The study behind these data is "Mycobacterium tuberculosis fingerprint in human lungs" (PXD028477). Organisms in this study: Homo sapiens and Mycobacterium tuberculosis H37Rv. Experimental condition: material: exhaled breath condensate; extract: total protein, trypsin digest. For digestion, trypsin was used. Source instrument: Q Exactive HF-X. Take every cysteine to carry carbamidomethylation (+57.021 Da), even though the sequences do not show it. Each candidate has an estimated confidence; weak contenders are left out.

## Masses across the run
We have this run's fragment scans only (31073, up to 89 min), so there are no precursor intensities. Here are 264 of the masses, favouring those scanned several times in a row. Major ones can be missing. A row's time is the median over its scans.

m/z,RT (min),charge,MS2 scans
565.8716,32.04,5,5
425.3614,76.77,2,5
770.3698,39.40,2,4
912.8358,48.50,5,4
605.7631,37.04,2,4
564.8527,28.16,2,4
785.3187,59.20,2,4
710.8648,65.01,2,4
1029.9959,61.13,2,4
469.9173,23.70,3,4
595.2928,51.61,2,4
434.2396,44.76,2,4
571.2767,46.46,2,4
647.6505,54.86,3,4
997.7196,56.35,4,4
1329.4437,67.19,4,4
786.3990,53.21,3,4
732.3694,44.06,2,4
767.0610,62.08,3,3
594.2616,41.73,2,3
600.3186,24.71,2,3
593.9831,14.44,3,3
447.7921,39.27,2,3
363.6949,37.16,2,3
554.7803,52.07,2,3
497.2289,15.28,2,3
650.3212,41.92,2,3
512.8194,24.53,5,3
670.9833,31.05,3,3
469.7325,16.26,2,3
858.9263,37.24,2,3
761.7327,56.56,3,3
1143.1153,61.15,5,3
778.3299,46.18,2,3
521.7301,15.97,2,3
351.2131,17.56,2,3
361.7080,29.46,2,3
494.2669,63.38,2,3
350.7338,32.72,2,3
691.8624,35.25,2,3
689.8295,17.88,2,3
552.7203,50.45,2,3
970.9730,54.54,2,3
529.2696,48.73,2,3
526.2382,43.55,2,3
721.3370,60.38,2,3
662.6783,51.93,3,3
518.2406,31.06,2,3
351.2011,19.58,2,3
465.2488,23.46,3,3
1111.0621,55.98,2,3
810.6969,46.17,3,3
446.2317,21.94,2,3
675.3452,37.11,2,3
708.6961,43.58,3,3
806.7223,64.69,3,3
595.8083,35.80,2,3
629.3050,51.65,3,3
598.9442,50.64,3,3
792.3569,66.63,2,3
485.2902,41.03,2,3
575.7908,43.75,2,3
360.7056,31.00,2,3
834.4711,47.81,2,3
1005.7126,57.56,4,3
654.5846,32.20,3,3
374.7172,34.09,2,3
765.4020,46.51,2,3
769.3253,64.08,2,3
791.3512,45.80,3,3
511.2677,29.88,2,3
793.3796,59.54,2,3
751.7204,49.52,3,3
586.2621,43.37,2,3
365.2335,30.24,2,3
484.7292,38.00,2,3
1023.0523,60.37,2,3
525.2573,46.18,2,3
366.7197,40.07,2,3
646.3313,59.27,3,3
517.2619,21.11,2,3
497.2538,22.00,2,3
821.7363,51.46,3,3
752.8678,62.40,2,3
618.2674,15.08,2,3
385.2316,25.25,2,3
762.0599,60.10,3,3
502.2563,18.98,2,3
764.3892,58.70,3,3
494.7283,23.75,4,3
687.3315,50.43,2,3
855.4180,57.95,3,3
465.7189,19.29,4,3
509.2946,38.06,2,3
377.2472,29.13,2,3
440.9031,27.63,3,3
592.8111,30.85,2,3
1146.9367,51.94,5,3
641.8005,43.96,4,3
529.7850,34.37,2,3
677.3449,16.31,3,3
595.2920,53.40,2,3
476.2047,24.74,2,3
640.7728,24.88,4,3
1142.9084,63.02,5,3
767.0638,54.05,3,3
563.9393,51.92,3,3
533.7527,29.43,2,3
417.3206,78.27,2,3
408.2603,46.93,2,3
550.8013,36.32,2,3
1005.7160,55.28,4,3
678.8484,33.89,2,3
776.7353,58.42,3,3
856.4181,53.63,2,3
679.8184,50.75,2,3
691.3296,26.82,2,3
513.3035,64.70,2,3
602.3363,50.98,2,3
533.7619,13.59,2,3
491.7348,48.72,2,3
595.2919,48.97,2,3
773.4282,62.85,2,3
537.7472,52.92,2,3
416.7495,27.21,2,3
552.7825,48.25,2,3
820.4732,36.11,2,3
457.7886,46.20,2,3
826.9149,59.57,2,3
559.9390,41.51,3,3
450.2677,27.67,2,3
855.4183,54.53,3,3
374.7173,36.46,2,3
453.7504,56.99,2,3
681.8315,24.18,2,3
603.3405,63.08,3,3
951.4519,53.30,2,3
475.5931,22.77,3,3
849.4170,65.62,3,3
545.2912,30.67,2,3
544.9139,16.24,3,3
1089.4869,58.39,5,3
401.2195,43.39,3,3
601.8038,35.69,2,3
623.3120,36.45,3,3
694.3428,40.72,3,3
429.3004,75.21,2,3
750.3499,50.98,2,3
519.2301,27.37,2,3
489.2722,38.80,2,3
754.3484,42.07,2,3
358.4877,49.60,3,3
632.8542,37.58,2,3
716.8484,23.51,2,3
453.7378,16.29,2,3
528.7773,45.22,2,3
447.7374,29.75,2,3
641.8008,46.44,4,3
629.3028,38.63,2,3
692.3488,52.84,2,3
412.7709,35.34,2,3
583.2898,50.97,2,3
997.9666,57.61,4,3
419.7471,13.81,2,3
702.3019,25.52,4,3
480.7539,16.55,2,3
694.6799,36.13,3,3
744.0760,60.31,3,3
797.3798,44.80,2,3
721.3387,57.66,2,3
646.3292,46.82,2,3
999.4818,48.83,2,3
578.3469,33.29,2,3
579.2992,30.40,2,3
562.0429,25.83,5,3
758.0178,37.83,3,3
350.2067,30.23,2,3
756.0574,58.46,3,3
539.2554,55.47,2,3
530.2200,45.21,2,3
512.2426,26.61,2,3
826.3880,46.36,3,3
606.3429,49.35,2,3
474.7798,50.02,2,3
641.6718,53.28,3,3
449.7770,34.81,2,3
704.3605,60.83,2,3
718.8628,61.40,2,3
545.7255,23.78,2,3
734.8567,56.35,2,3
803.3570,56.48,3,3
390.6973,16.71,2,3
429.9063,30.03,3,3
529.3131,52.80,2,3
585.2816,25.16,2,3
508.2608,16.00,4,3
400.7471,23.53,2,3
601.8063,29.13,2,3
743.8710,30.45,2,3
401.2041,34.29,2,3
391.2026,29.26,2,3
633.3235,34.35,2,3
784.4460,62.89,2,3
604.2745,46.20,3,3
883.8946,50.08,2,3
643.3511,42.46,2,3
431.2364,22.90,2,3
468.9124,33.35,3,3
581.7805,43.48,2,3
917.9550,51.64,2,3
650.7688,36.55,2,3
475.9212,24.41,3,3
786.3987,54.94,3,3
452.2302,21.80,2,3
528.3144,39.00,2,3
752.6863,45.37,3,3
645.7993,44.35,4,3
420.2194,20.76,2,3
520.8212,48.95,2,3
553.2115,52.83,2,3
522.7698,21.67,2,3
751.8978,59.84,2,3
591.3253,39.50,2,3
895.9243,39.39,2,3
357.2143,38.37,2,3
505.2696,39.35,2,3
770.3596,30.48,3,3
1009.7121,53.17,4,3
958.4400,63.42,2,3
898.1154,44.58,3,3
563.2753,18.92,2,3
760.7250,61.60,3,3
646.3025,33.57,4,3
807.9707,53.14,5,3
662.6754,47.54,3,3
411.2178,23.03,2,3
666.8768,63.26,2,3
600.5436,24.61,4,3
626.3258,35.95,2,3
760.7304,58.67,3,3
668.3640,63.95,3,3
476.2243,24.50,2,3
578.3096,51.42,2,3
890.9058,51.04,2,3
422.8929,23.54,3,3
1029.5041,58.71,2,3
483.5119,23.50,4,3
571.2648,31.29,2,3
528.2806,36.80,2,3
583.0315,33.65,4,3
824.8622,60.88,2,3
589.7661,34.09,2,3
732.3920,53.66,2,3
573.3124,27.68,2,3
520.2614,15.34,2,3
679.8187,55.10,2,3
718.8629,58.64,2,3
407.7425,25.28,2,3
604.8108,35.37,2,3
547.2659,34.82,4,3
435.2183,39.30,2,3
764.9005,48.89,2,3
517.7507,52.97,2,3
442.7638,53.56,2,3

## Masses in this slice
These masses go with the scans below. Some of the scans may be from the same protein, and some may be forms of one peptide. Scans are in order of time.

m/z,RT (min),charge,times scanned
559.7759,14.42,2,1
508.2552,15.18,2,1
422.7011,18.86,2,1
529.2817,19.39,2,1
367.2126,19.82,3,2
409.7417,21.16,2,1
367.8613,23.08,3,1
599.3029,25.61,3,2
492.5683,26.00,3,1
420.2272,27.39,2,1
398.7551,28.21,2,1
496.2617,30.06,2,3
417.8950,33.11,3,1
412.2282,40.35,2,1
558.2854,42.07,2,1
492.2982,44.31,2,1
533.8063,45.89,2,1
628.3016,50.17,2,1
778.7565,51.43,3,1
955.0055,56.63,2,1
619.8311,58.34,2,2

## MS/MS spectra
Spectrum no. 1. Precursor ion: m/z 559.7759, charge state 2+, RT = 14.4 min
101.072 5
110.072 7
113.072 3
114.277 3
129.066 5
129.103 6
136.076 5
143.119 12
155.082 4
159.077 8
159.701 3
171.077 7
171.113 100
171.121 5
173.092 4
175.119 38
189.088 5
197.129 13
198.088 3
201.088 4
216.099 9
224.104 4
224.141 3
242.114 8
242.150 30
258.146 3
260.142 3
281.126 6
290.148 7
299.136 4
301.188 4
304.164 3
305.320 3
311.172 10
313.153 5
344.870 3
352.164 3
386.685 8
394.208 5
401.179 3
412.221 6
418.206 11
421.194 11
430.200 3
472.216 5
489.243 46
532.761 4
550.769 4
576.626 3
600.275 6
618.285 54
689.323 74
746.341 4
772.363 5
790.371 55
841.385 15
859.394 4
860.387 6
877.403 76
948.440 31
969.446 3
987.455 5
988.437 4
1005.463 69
First choice: LGASTAEAQDR, probability 0.99
Interpreted peaks:
171.113  b2+
877.403  y8+
689.323  y6+
1005.463  y10+
790.371  y7+
618.285  y5+
489.243  y4+
175.119  y1+
948.440  y9+
242.150  b3+
143.119  a2+
418.206  y3+
311.172  b4-H2O+
216.099  internal-GAS
159.077  internal-AS
386.685  y7-H2O++
290.148  y2+
171.077  internal-ST-H2O
600.275  y5-H2O+
412.221  b5-H2O+
101.072  immonium Q
129.066  internal-GA
189.088  internal-ST
987.455  y10-H2O+
772.363  y7-H2O+
472.216  y4-NH3+
173.092  internal-TA
988.437  y10-NH3+
859.394  y8-H2O+
550.769  parent-H2O++
155.082  internal-TA-H2O
201.088  internal-AE
401.179  y3-NH3+
224.141  b3-H2O+
198.088  internal-GAS-H2O
430.200  y8-H2O++

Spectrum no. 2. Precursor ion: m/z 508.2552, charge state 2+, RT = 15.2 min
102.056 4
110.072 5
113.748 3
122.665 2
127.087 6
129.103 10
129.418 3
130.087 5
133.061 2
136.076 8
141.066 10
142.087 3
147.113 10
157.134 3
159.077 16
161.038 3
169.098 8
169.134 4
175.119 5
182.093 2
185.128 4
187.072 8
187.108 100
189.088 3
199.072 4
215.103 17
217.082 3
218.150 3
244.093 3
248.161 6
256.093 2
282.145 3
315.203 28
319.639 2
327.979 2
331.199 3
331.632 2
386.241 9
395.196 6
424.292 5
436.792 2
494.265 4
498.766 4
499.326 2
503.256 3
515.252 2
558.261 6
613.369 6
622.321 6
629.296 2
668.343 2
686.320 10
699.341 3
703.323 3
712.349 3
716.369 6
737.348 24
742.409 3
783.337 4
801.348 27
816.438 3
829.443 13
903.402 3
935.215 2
First choice: GESENLAPAK, probability 0.99
Interpreted peaks:
315.203  y3+
159.077  a2+
829.443  y8+
129.103  y1-H2O+
147.113  y1+
386.241  y4+
187.072  b2+
613.369  y6+
130.087  y1-NH3+
102.056  immonium E
218.150  y2+
742.409  y7+
256.093  b3-H2O+
499.326  y5+
Probable second peptide in the scan: DVDGAYM[Oxidation]TK (2+, m/z 508.22): b2+ 215.103, y2+ 248.161, y3+ 395.196, y4+ 558.261, y5+ 629.296, y6+ 686.320, y7+ 801.348

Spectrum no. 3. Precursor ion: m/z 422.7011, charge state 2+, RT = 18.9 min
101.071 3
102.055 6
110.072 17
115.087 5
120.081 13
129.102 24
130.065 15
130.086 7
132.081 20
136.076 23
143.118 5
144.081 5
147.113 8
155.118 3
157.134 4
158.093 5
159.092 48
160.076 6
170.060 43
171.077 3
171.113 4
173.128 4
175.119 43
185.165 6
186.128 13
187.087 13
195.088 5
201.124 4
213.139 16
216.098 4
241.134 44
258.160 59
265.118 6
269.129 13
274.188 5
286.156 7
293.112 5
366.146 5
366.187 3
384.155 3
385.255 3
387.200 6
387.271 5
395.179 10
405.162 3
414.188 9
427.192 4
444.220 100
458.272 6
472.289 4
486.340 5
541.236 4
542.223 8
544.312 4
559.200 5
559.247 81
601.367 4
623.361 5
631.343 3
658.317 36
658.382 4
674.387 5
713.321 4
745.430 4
First choice: WVDGPDR, probability 0.99
Interpreted peaks:
444.220  y4+
559.247  y5+
258.160  a2+
159.092  immonium W
175.119  y1+
658.317  y6+
414.188  parent-NH3++
542.223  y5-NH3+
286.156  b2+
387.200  y3+
158.093  y1-NH3+
427.192  y4-NH3+
541.236  y5-H2O+

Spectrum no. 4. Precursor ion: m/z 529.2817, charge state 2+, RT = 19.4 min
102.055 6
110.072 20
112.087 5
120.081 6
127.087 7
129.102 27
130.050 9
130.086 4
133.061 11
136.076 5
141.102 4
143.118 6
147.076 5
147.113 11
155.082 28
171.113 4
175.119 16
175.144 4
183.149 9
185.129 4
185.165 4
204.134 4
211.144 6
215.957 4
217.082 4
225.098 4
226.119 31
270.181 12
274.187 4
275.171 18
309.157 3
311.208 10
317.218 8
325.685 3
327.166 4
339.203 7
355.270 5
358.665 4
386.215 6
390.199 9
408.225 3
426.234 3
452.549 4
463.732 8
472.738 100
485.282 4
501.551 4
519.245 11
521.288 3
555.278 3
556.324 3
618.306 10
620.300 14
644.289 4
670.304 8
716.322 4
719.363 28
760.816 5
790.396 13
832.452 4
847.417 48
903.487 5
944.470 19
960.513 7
First choice: IPGATVEDAGK, probability 0.99
Interpreted peaks:
472.738  y10++
847.417  y9+
226.119  internal-PGA
155.082  internal-PG
719.363  y7+
129.102  y1-H2O+
944.470  y10+
275.171  y3+
790.396  y8+
519.245  y5+
147.113  y1+
618.306  y6+
311.208  a4+
183.149  a2+
390.199  y4+
463.732  y10-H2O++
339.203  b4+
127.087  internal-PG-CO
102.055  immonium E
211.144  b2+
204.134  y2+
327.166  internal-PGAT
130.086  y1-NH3+
426.234  internal-PGATV
555.278  internal-PGATVE

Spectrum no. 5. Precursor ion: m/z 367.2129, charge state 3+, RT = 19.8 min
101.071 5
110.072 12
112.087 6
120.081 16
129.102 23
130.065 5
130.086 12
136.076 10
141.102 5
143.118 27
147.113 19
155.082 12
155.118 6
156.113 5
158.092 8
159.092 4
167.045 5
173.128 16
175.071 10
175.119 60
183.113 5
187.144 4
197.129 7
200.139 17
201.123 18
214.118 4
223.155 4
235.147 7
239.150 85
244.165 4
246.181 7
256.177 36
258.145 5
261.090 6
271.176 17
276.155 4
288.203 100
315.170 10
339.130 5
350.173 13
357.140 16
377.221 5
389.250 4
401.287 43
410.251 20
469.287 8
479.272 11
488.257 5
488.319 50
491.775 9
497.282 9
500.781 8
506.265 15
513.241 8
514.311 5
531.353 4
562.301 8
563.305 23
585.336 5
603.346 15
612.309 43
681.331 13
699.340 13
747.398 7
First choice: VRPGSDSLLR, probability 0.99
Interpreted peaks:
288.203  y2+
239.150  b2-NH3+
175.119  y1+
488.319  y4+
401.287  y3+
612.309  b6+
256.177  b2+
410.251  b4+
201.123  internal-SL
271.176  y2-NH3+
120.081  b2-NH3++
357.140  internal-PGSD
173.128  internal-SL-CO
603.346  y5+
699.340  b7+
681.331  b7-H2O+
350.173  b7++
155.082  internal-PG
479.272  b5-H2O+
497.282  b5+
491.775  y9-H2O++
158.092  y1-NH3+
500.781  y9++
469.287  a5+
747.398  y7+
112.087  immonium R-NH3
585.336  y5-H2O+
183.113  internal-SL-H2O

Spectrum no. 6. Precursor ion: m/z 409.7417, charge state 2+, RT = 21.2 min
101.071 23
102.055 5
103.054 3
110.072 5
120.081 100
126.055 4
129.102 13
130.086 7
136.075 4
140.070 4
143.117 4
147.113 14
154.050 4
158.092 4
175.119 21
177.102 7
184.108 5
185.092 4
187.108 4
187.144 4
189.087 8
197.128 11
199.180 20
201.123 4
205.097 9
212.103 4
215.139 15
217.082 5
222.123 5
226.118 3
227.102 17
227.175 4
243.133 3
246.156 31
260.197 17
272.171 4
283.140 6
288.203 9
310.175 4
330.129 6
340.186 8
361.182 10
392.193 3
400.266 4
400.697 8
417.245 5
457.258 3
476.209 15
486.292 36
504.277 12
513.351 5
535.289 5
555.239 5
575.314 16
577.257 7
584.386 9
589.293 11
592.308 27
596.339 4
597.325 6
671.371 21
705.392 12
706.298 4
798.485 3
First choice: ILGPQYK, probability 0.90
Interpreted peaks:
592.308  y5+
101.071  immonium Q
199.180  a2+
147.113  y1+
129.102  y1-H2O+
705.392  y6+
130.086  y1-NH3+
535.289  y4+
136.075  immonium Y
227.175  b2+
310.175  y2+

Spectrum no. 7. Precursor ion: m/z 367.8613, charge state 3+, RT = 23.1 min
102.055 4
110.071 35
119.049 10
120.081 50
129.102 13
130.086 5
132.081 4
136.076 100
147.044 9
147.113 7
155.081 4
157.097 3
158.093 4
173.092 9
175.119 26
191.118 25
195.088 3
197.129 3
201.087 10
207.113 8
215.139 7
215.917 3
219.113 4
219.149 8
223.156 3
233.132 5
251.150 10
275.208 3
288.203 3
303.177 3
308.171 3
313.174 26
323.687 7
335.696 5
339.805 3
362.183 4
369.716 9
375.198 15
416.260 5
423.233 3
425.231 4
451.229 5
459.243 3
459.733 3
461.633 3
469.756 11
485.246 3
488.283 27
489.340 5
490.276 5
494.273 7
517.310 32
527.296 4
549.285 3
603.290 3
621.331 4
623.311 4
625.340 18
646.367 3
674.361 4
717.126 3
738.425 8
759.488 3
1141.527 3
First choice: YAELHLAER, probability 0.99
Interpreted peaks:
136.076  immonium Y
110.071  immonium H
488.283  y4+
313.174  y5++
175.119  y1+
625.340  y5+
375.198  y3+
469.756  y8++
251.150  internal-LH
201.087  internal-AE
173.092  internal-AE-CO
369.716  y6++
738.425  y6+
207.113  a2+
451.229  internal-AELH
158.093  y1-NH3+
425.231  y7-H2O++
362.183  parent-NH3+++
102.055  immonium E
223.156  internal-LH-CO

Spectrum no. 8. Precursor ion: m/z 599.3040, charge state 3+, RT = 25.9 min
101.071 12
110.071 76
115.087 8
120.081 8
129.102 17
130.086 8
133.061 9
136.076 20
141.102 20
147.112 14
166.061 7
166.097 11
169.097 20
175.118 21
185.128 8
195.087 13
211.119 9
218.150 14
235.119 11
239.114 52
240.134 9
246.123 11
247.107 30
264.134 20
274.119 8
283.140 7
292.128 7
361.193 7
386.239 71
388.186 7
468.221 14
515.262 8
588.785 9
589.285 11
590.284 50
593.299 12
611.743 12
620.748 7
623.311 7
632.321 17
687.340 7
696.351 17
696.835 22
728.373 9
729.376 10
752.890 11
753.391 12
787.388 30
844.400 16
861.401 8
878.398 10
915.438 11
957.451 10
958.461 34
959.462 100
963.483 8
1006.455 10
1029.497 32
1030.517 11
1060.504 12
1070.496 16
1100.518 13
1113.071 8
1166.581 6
First choice: QYLGAPHGELTQDPAAK, probability 0.99
Interpreted peaks:
110.071  immonium H
386.239  y4+
696.835  b13-H2O++
264.134  a2+
136.076  immonium Y
632.321  y12++
696.351  y14++
129.102  y1-H2O+
468.221  b9-H2O++
218.150  y2+
147.112  y1+
593.299  parent-H2O+++
753.391  y15++ M+1
101.071  a1+
752.890  y15++
240.134  internal-PAA
274.119  b2-H2O+
515.262  y10++
130.086  y1-NH3+
687.340  y14-H2O++
388.186  b3-NH3+
623.311  y12-H2O++
292.128  b2+
1166.581  y11+

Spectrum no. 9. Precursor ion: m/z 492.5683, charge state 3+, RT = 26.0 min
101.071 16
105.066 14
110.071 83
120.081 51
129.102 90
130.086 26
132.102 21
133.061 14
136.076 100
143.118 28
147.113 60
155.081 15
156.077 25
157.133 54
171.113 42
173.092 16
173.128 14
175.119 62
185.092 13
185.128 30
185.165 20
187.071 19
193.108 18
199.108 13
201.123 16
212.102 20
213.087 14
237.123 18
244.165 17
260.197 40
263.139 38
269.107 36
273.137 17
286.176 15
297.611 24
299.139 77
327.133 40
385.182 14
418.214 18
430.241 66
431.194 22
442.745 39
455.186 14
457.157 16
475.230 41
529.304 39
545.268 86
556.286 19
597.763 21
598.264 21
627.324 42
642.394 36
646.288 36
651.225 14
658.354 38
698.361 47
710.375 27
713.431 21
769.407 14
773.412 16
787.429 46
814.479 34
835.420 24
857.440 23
First choice: IAPDDEHAAAFYR, probability 0.99
Interpreted peaks:
136.076  immonium Y
110.071  immonium H
175.119  y1+
157.133  a2+
120.081  immonium F
698.361  y6+
627.324  y5+
646.288  y11++
185.128  b2+
835.420  y7+
431.194  y11+++
597.763  y10++
598.264  y10++ M+1
556.286  y4+
418.214  y7++
457.157  internal-PDDE

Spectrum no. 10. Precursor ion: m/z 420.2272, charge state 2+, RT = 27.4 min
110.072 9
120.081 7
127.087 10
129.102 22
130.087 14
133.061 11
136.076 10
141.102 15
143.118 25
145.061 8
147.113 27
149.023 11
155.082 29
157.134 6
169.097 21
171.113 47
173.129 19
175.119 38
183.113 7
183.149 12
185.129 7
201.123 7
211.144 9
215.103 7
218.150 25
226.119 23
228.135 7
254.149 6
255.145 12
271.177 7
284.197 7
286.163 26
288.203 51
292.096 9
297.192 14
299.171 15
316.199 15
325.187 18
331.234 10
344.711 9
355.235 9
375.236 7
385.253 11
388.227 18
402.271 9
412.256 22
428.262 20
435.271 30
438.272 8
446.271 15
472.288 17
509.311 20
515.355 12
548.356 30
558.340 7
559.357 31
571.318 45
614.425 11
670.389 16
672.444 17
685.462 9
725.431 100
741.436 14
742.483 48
First choice: SGM[Oxidation]IFIR, probability 0.99
Interpreted peaks:
288.203  y2+
175.119  y1+
548.356  y4+
435.271  y3+
388.227  parent-CH4SO++
292.096  b3+
145.061  b2+
120.081  immonium F
271.177  y2-NH3+

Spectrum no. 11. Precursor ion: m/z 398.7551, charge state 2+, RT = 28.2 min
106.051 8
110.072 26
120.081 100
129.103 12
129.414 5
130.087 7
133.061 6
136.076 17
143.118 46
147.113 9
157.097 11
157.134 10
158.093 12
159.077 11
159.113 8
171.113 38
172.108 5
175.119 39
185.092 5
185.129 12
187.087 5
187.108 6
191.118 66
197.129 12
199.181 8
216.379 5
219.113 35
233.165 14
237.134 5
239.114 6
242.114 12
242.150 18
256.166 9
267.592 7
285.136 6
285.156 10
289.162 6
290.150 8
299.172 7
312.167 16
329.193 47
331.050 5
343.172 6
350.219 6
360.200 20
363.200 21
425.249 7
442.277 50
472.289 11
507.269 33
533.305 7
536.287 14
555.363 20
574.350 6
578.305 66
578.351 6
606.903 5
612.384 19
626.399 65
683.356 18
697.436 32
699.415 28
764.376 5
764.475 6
First choice: VAALLPGR, probability 0.99
Interpreted peaks:
626.399  y6+
442.277  y4+
329.193  y3+
143.118  a2+
175.119  y1+
171.113  b2+
697.436  y7+
555.363  y5+
242.150  b3+
312.167  y3-NH3+
158.093  y1-NH3+
256.166  internal-AAL
425.249  y4-NH3+

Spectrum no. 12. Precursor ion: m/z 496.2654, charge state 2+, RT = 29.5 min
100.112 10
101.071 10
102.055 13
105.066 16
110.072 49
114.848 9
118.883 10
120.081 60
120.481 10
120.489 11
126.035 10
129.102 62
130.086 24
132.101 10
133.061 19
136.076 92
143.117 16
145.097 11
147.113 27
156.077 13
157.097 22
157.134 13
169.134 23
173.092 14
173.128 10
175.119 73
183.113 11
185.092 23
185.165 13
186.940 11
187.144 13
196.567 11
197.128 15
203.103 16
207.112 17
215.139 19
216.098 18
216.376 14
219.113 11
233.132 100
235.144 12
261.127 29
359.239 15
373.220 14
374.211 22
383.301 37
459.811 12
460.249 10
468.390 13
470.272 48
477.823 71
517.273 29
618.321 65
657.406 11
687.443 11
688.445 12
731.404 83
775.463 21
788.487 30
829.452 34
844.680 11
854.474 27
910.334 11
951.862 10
First choice: M[Oxidation]IITGLGDR, probability 0.80 / anything else, probability 0.20
Interpreted peaks:
233.132  a2+
731.404  y7+
175.119  y1+
618.321  y6+
261.127  b2+
517.273  y5+
374.211  b3+
197.128  b2-CH4SO+
460.249  y4+

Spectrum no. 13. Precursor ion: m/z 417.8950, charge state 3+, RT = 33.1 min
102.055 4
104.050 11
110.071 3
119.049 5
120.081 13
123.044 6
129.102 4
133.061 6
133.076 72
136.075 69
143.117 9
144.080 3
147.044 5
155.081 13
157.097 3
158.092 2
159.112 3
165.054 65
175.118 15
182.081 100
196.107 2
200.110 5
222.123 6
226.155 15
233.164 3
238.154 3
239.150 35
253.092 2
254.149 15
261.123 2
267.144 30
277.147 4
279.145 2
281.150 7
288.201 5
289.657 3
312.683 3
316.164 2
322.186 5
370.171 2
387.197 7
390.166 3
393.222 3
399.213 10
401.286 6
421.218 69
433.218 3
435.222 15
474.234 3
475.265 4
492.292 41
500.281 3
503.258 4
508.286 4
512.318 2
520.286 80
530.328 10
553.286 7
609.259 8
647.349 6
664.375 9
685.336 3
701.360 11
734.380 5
First choice: LDHQDIELLR, probability 0.90
Interpreted peaks:
175.118  y1+
530.328  y4+
609.259  b5+
401.286  y3+
288.201  y2+
102.055  immonium E
110.071  immonium H
512.318  y4-H2O+
158.092  y1-NH3+

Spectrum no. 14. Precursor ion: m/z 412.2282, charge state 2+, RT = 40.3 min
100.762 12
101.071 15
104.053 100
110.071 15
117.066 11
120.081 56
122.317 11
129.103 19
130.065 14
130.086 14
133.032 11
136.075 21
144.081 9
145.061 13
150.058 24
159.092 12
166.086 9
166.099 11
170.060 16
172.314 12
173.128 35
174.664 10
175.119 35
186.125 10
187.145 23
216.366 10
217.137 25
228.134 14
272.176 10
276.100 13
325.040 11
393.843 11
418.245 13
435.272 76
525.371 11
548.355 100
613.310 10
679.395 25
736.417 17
Compared with scan 10, the neutral mass is about 16.00 Da lighter. The peaks in common include that scan's b2+, y1+, y3+ and y4+. Moved by the same mass: scan 10's b3+ to 276.100.
First choice: SGMIFIR, probability 0.99
Interpreted peaks:
548.355  y4+
104.053  immonium M
435.272  y3+
120.081  immonium F
175.119  y1+
679.395  y5+
736.417  y6+
276.100  b3+
145.061  b2+
418.245  y3-NH3+
117.066  a2+

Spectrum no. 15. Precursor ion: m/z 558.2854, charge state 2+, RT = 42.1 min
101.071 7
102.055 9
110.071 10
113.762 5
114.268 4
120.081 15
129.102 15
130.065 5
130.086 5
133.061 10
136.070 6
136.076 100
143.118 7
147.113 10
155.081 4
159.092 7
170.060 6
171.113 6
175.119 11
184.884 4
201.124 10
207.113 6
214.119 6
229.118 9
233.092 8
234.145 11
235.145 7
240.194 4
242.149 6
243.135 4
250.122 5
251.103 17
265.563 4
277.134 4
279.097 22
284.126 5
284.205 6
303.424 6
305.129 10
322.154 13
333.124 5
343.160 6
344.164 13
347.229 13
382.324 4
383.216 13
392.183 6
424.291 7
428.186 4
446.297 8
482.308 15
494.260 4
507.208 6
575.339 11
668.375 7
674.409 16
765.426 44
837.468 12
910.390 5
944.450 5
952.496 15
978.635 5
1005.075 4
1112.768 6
First choice: YDYVEVLSK, probability 0.99
Interpreted peaks:
136.076  immonium Y
279.097  b2+
251.103  a2+
674.409  y6+
952.496  y8+
129.102  y1-H2O+
347.229  y3+
837.468  y7+
575.339  y5+
234.145  y2+
147.113  y1+
102.055  immonium E
446.297  y4+
392.183  internal-YVE
507.208  internal-DYVE
130.086  y1-NH3+

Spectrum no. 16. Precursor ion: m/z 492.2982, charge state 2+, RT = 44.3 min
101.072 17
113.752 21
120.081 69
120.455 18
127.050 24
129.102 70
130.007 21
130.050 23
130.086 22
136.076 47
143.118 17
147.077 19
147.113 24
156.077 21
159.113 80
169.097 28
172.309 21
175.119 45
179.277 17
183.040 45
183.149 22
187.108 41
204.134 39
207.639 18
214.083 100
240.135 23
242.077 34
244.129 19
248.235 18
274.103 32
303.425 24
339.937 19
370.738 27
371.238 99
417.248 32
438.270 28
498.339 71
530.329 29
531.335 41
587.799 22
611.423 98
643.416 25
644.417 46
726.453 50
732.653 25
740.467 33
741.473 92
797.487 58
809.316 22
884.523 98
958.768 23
First choice: VSADLPLIR, probability 0.99
Interpreted peaks:
884.523  y8+
611.423  y5+
159.113  a2+
498.339  y4+
797.487  y7+
726.453  y6+
175.119  y1+
187.108  b2+
274.103  internal-SAD
169.097  b2-H2O+
240.135  b3-H2O+

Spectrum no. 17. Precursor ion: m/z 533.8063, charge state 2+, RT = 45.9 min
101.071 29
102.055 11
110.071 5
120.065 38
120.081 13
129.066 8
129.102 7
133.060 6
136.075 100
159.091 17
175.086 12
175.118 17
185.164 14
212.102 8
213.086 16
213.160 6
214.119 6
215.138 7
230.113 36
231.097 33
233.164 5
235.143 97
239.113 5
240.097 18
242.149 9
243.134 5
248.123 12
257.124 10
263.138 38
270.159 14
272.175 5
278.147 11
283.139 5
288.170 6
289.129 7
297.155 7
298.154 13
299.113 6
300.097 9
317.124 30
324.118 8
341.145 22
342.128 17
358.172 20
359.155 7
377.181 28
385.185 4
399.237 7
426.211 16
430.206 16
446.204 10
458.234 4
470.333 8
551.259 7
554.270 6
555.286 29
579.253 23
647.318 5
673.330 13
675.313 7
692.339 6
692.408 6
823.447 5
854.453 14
First choice: VIWLPPADR, probability 0.90
Interpreted peaks:
555.286  y5+
159.091  immonium W
175.118  y1+
854.453  y7+
185.164  a2+
278.147  y5++
399.237  b3+
213.160  b2+
458.234  y4+

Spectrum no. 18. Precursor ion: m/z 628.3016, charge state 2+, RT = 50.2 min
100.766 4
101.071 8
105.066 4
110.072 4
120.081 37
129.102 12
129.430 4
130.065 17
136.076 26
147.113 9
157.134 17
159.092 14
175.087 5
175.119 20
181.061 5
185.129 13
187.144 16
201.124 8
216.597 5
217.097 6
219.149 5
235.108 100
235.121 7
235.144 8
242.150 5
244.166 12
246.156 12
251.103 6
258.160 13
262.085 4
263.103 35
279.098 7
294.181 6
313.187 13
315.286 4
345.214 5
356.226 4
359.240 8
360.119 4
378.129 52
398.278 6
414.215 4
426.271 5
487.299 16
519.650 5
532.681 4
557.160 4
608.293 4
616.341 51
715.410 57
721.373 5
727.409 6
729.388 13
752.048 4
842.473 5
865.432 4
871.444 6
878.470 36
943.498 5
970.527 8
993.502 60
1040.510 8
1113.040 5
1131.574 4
First choice: DFDYVEQIAR, probability 0.99
Interpreted peaks:
235.108  a2+
993.502  y8+
715.410  y6+
378.129  b3+
616.341  y5+
120.081  immonium F
878.470  y7+
263.103  b2+
136.076  immonium Y
175.119  y1+
157.134  internal-IA-CO
487.299  y4+
313.187  internal-QIA
185.129  internal-IA
246.156  y2+
359.240  y3+
101.071  immonium Q
279.098  internal-DY
251.103  internal-DY-CO
242.150  internal-QI
360.119  b3-H2O+

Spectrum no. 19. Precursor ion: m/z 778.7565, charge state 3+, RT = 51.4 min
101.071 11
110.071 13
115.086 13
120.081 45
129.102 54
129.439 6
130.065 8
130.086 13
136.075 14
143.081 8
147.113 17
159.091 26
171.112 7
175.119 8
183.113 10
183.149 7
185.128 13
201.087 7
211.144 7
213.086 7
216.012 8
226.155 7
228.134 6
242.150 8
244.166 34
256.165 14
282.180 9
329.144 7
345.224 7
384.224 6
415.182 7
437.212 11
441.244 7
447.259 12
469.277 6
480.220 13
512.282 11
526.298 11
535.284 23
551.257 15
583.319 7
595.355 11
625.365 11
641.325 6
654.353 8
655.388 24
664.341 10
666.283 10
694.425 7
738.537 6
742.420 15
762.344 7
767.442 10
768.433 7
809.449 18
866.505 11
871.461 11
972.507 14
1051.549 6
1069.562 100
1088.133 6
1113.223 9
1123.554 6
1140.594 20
First choice: IAAAAGAVAAVAEQAPTESPAAAAVR, probability 0.90
Interpreted peaks:
1069.562  y11+
655.388  y7+
535.284  y11++
1140.594  y12+
742.420  y8+
256.165  b3+
972.507  y10+
185.128  b2+
526.298  b7+
101.071  immonium Q
866.505  b11+
871.461  y9+
625.365  b8+
767.442  b10+
175.119  y1+
242.150  internal-AVA
345.224  y3+
329.144  internal-AEQ
415.182  internal-PTES
1051.549  y11-H2O+
228.134  internal-GAV

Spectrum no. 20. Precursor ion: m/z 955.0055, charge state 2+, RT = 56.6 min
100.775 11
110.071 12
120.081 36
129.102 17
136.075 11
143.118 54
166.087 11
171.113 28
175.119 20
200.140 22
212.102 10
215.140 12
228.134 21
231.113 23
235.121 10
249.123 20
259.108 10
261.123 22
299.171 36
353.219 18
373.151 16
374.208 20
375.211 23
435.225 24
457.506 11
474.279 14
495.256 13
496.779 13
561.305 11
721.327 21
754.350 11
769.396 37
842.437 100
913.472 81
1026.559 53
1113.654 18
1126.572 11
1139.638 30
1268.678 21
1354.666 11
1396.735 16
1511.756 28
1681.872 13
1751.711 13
First choice: QVAVDQELIAPAADLAER, probability 0.99
Interpreted peaks:
842.437  y8+
913.472  y9+
143.118  internal-VA-CO
1026.559  y10+
299.171  b3+
1139.638  y11+
1511.756  y14+
171.113  internal-VA
200.140  a2+
228.134  b2+
1268.678  y12+
175.119  y1+
353.219  internal-IAPA
1396.735  y13+
495.256  b5-H2O+
1681.872  y16+

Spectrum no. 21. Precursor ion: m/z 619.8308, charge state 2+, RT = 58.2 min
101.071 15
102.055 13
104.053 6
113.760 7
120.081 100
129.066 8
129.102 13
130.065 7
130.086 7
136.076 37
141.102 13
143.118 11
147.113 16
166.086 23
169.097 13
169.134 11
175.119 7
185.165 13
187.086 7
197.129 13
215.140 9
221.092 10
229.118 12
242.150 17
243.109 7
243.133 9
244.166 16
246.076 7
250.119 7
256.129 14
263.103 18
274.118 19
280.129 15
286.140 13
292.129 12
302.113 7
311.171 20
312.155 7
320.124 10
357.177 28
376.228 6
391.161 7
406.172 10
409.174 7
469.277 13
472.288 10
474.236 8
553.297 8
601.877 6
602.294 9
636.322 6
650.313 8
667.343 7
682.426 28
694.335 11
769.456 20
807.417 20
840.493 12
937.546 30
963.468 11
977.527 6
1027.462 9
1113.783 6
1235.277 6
First choice: DWPASPLPSLR, probability 0.99
Interpreted peaks:
937.546  y9+
682.426  y6+
769.456  y7+
274.118  a2+
469.277  y9++
840.493  y8+
472.288  y4+
175.119  y1+
302.113  b2+
376.228  y7-H2O++

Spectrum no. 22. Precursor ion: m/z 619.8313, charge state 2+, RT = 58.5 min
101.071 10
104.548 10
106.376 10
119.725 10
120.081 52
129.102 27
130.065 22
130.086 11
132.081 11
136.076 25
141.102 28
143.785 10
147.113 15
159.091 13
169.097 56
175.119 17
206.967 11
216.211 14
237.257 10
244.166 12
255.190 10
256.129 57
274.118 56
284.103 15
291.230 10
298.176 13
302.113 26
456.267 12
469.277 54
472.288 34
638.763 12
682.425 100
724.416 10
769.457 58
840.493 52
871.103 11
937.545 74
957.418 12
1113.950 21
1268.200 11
The same precursor as scan 21 and at about the same time. Shared peaks include that scan's b2+, y1+, y4+, y6+, y7+, y8+, y9+ and y9++.
First choice: DWPASPLPSLR, probability 0.99
Interpreted peaks:
682.425  y6+
937.545  y9+
769.457  y7+
256.129  internal-PAS
274.118  a2+
169.097  internal-PA
469.277  y9++
840.493  y8+
472.288  y4+
141.102  internal-PA-CO
302.113  b2+
175.119  y1+
284.103  b2-H2O+
298.176  internal-SPL
159.091  immonium W

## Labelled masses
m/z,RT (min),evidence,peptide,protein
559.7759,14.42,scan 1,LGASTAEAQDR,serA
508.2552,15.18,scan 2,GESENLAPAK,glgC
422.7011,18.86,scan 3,WVDGPDR,serA
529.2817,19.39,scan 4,IPGATVEDAGK,plsB
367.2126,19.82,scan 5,VRPGSDSLLR,dnaJ2
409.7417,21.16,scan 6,ILGPQYK,plsB
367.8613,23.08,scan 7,YAELHLAER,Rv3806c
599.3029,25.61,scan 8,QYLGAPHGELTQDPAAK,plsB
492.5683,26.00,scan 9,IAPDDEHAAAFYR,plsB
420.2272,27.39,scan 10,SGM[Oxidation]IFIR,plsB
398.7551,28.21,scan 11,VAALLPGR,plsB
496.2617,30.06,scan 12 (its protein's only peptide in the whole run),M[Oxidation]IITGLGDR (uncertain),"Conserved protein (O53697), if the peptide is right (rests on one peptide)"
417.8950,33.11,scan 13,LDHQDIELLR,dnaJ2
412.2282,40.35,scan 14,SGMIFIR,plsB
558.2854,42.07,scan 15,YDYVEVLSK,Rv3806c
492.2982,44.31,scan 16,VSADLPLIR,recF
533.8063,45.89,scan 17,VIWLPPADR,plsB
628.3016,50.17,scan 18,DFDYVEQIAR,plsB
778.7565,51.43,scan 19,IAAAAGAVAAVAEQAPTESPAAAAVR,pafC
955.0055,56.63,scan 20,QVAVDQELIAPAADLAER,plsB
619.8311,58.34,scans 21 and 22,DWPASPLPSLR,Rv0493c

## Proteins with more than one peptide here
- Scans 1 and 3: 2 peptides of D-3-phosphoglycerate dehydrogenase (serA, P9WNX3, Mycobacterium tuberculosis). These scans cover residues 28-34 and 280-290 of its 528 residues.
- Scans 4, 6, 8, 9, 10, 11, 14, 17, 18 and 20: 9 peptides of Glycerol-3-phosphate acyltransferase (plsB, P9WI61, Mycobacterium tuberculosis). These scans cover residues 91-99, 105-112, 181-187, 209-219, 317-323, 449-465, 566-578, 732-749 and 763-772 of its 789 residues.
- Scans 5 and 13: 2 peptides of Chaperone protein DnaJ 2 (dnaJ2, P9WNV7, Mycobacterium tuberculosis). These scans cover residues 112-121 and 339-348 of its 382 residues.
- Scans 7 and 15: 2 peptides of Decaprenyl-phosphate phosphoribosyltransferase (Rv3806c, P9WFR5, Mycobacterium tuberculosis). These scans cover residues 46-54 and 193-201 of its 302 residues.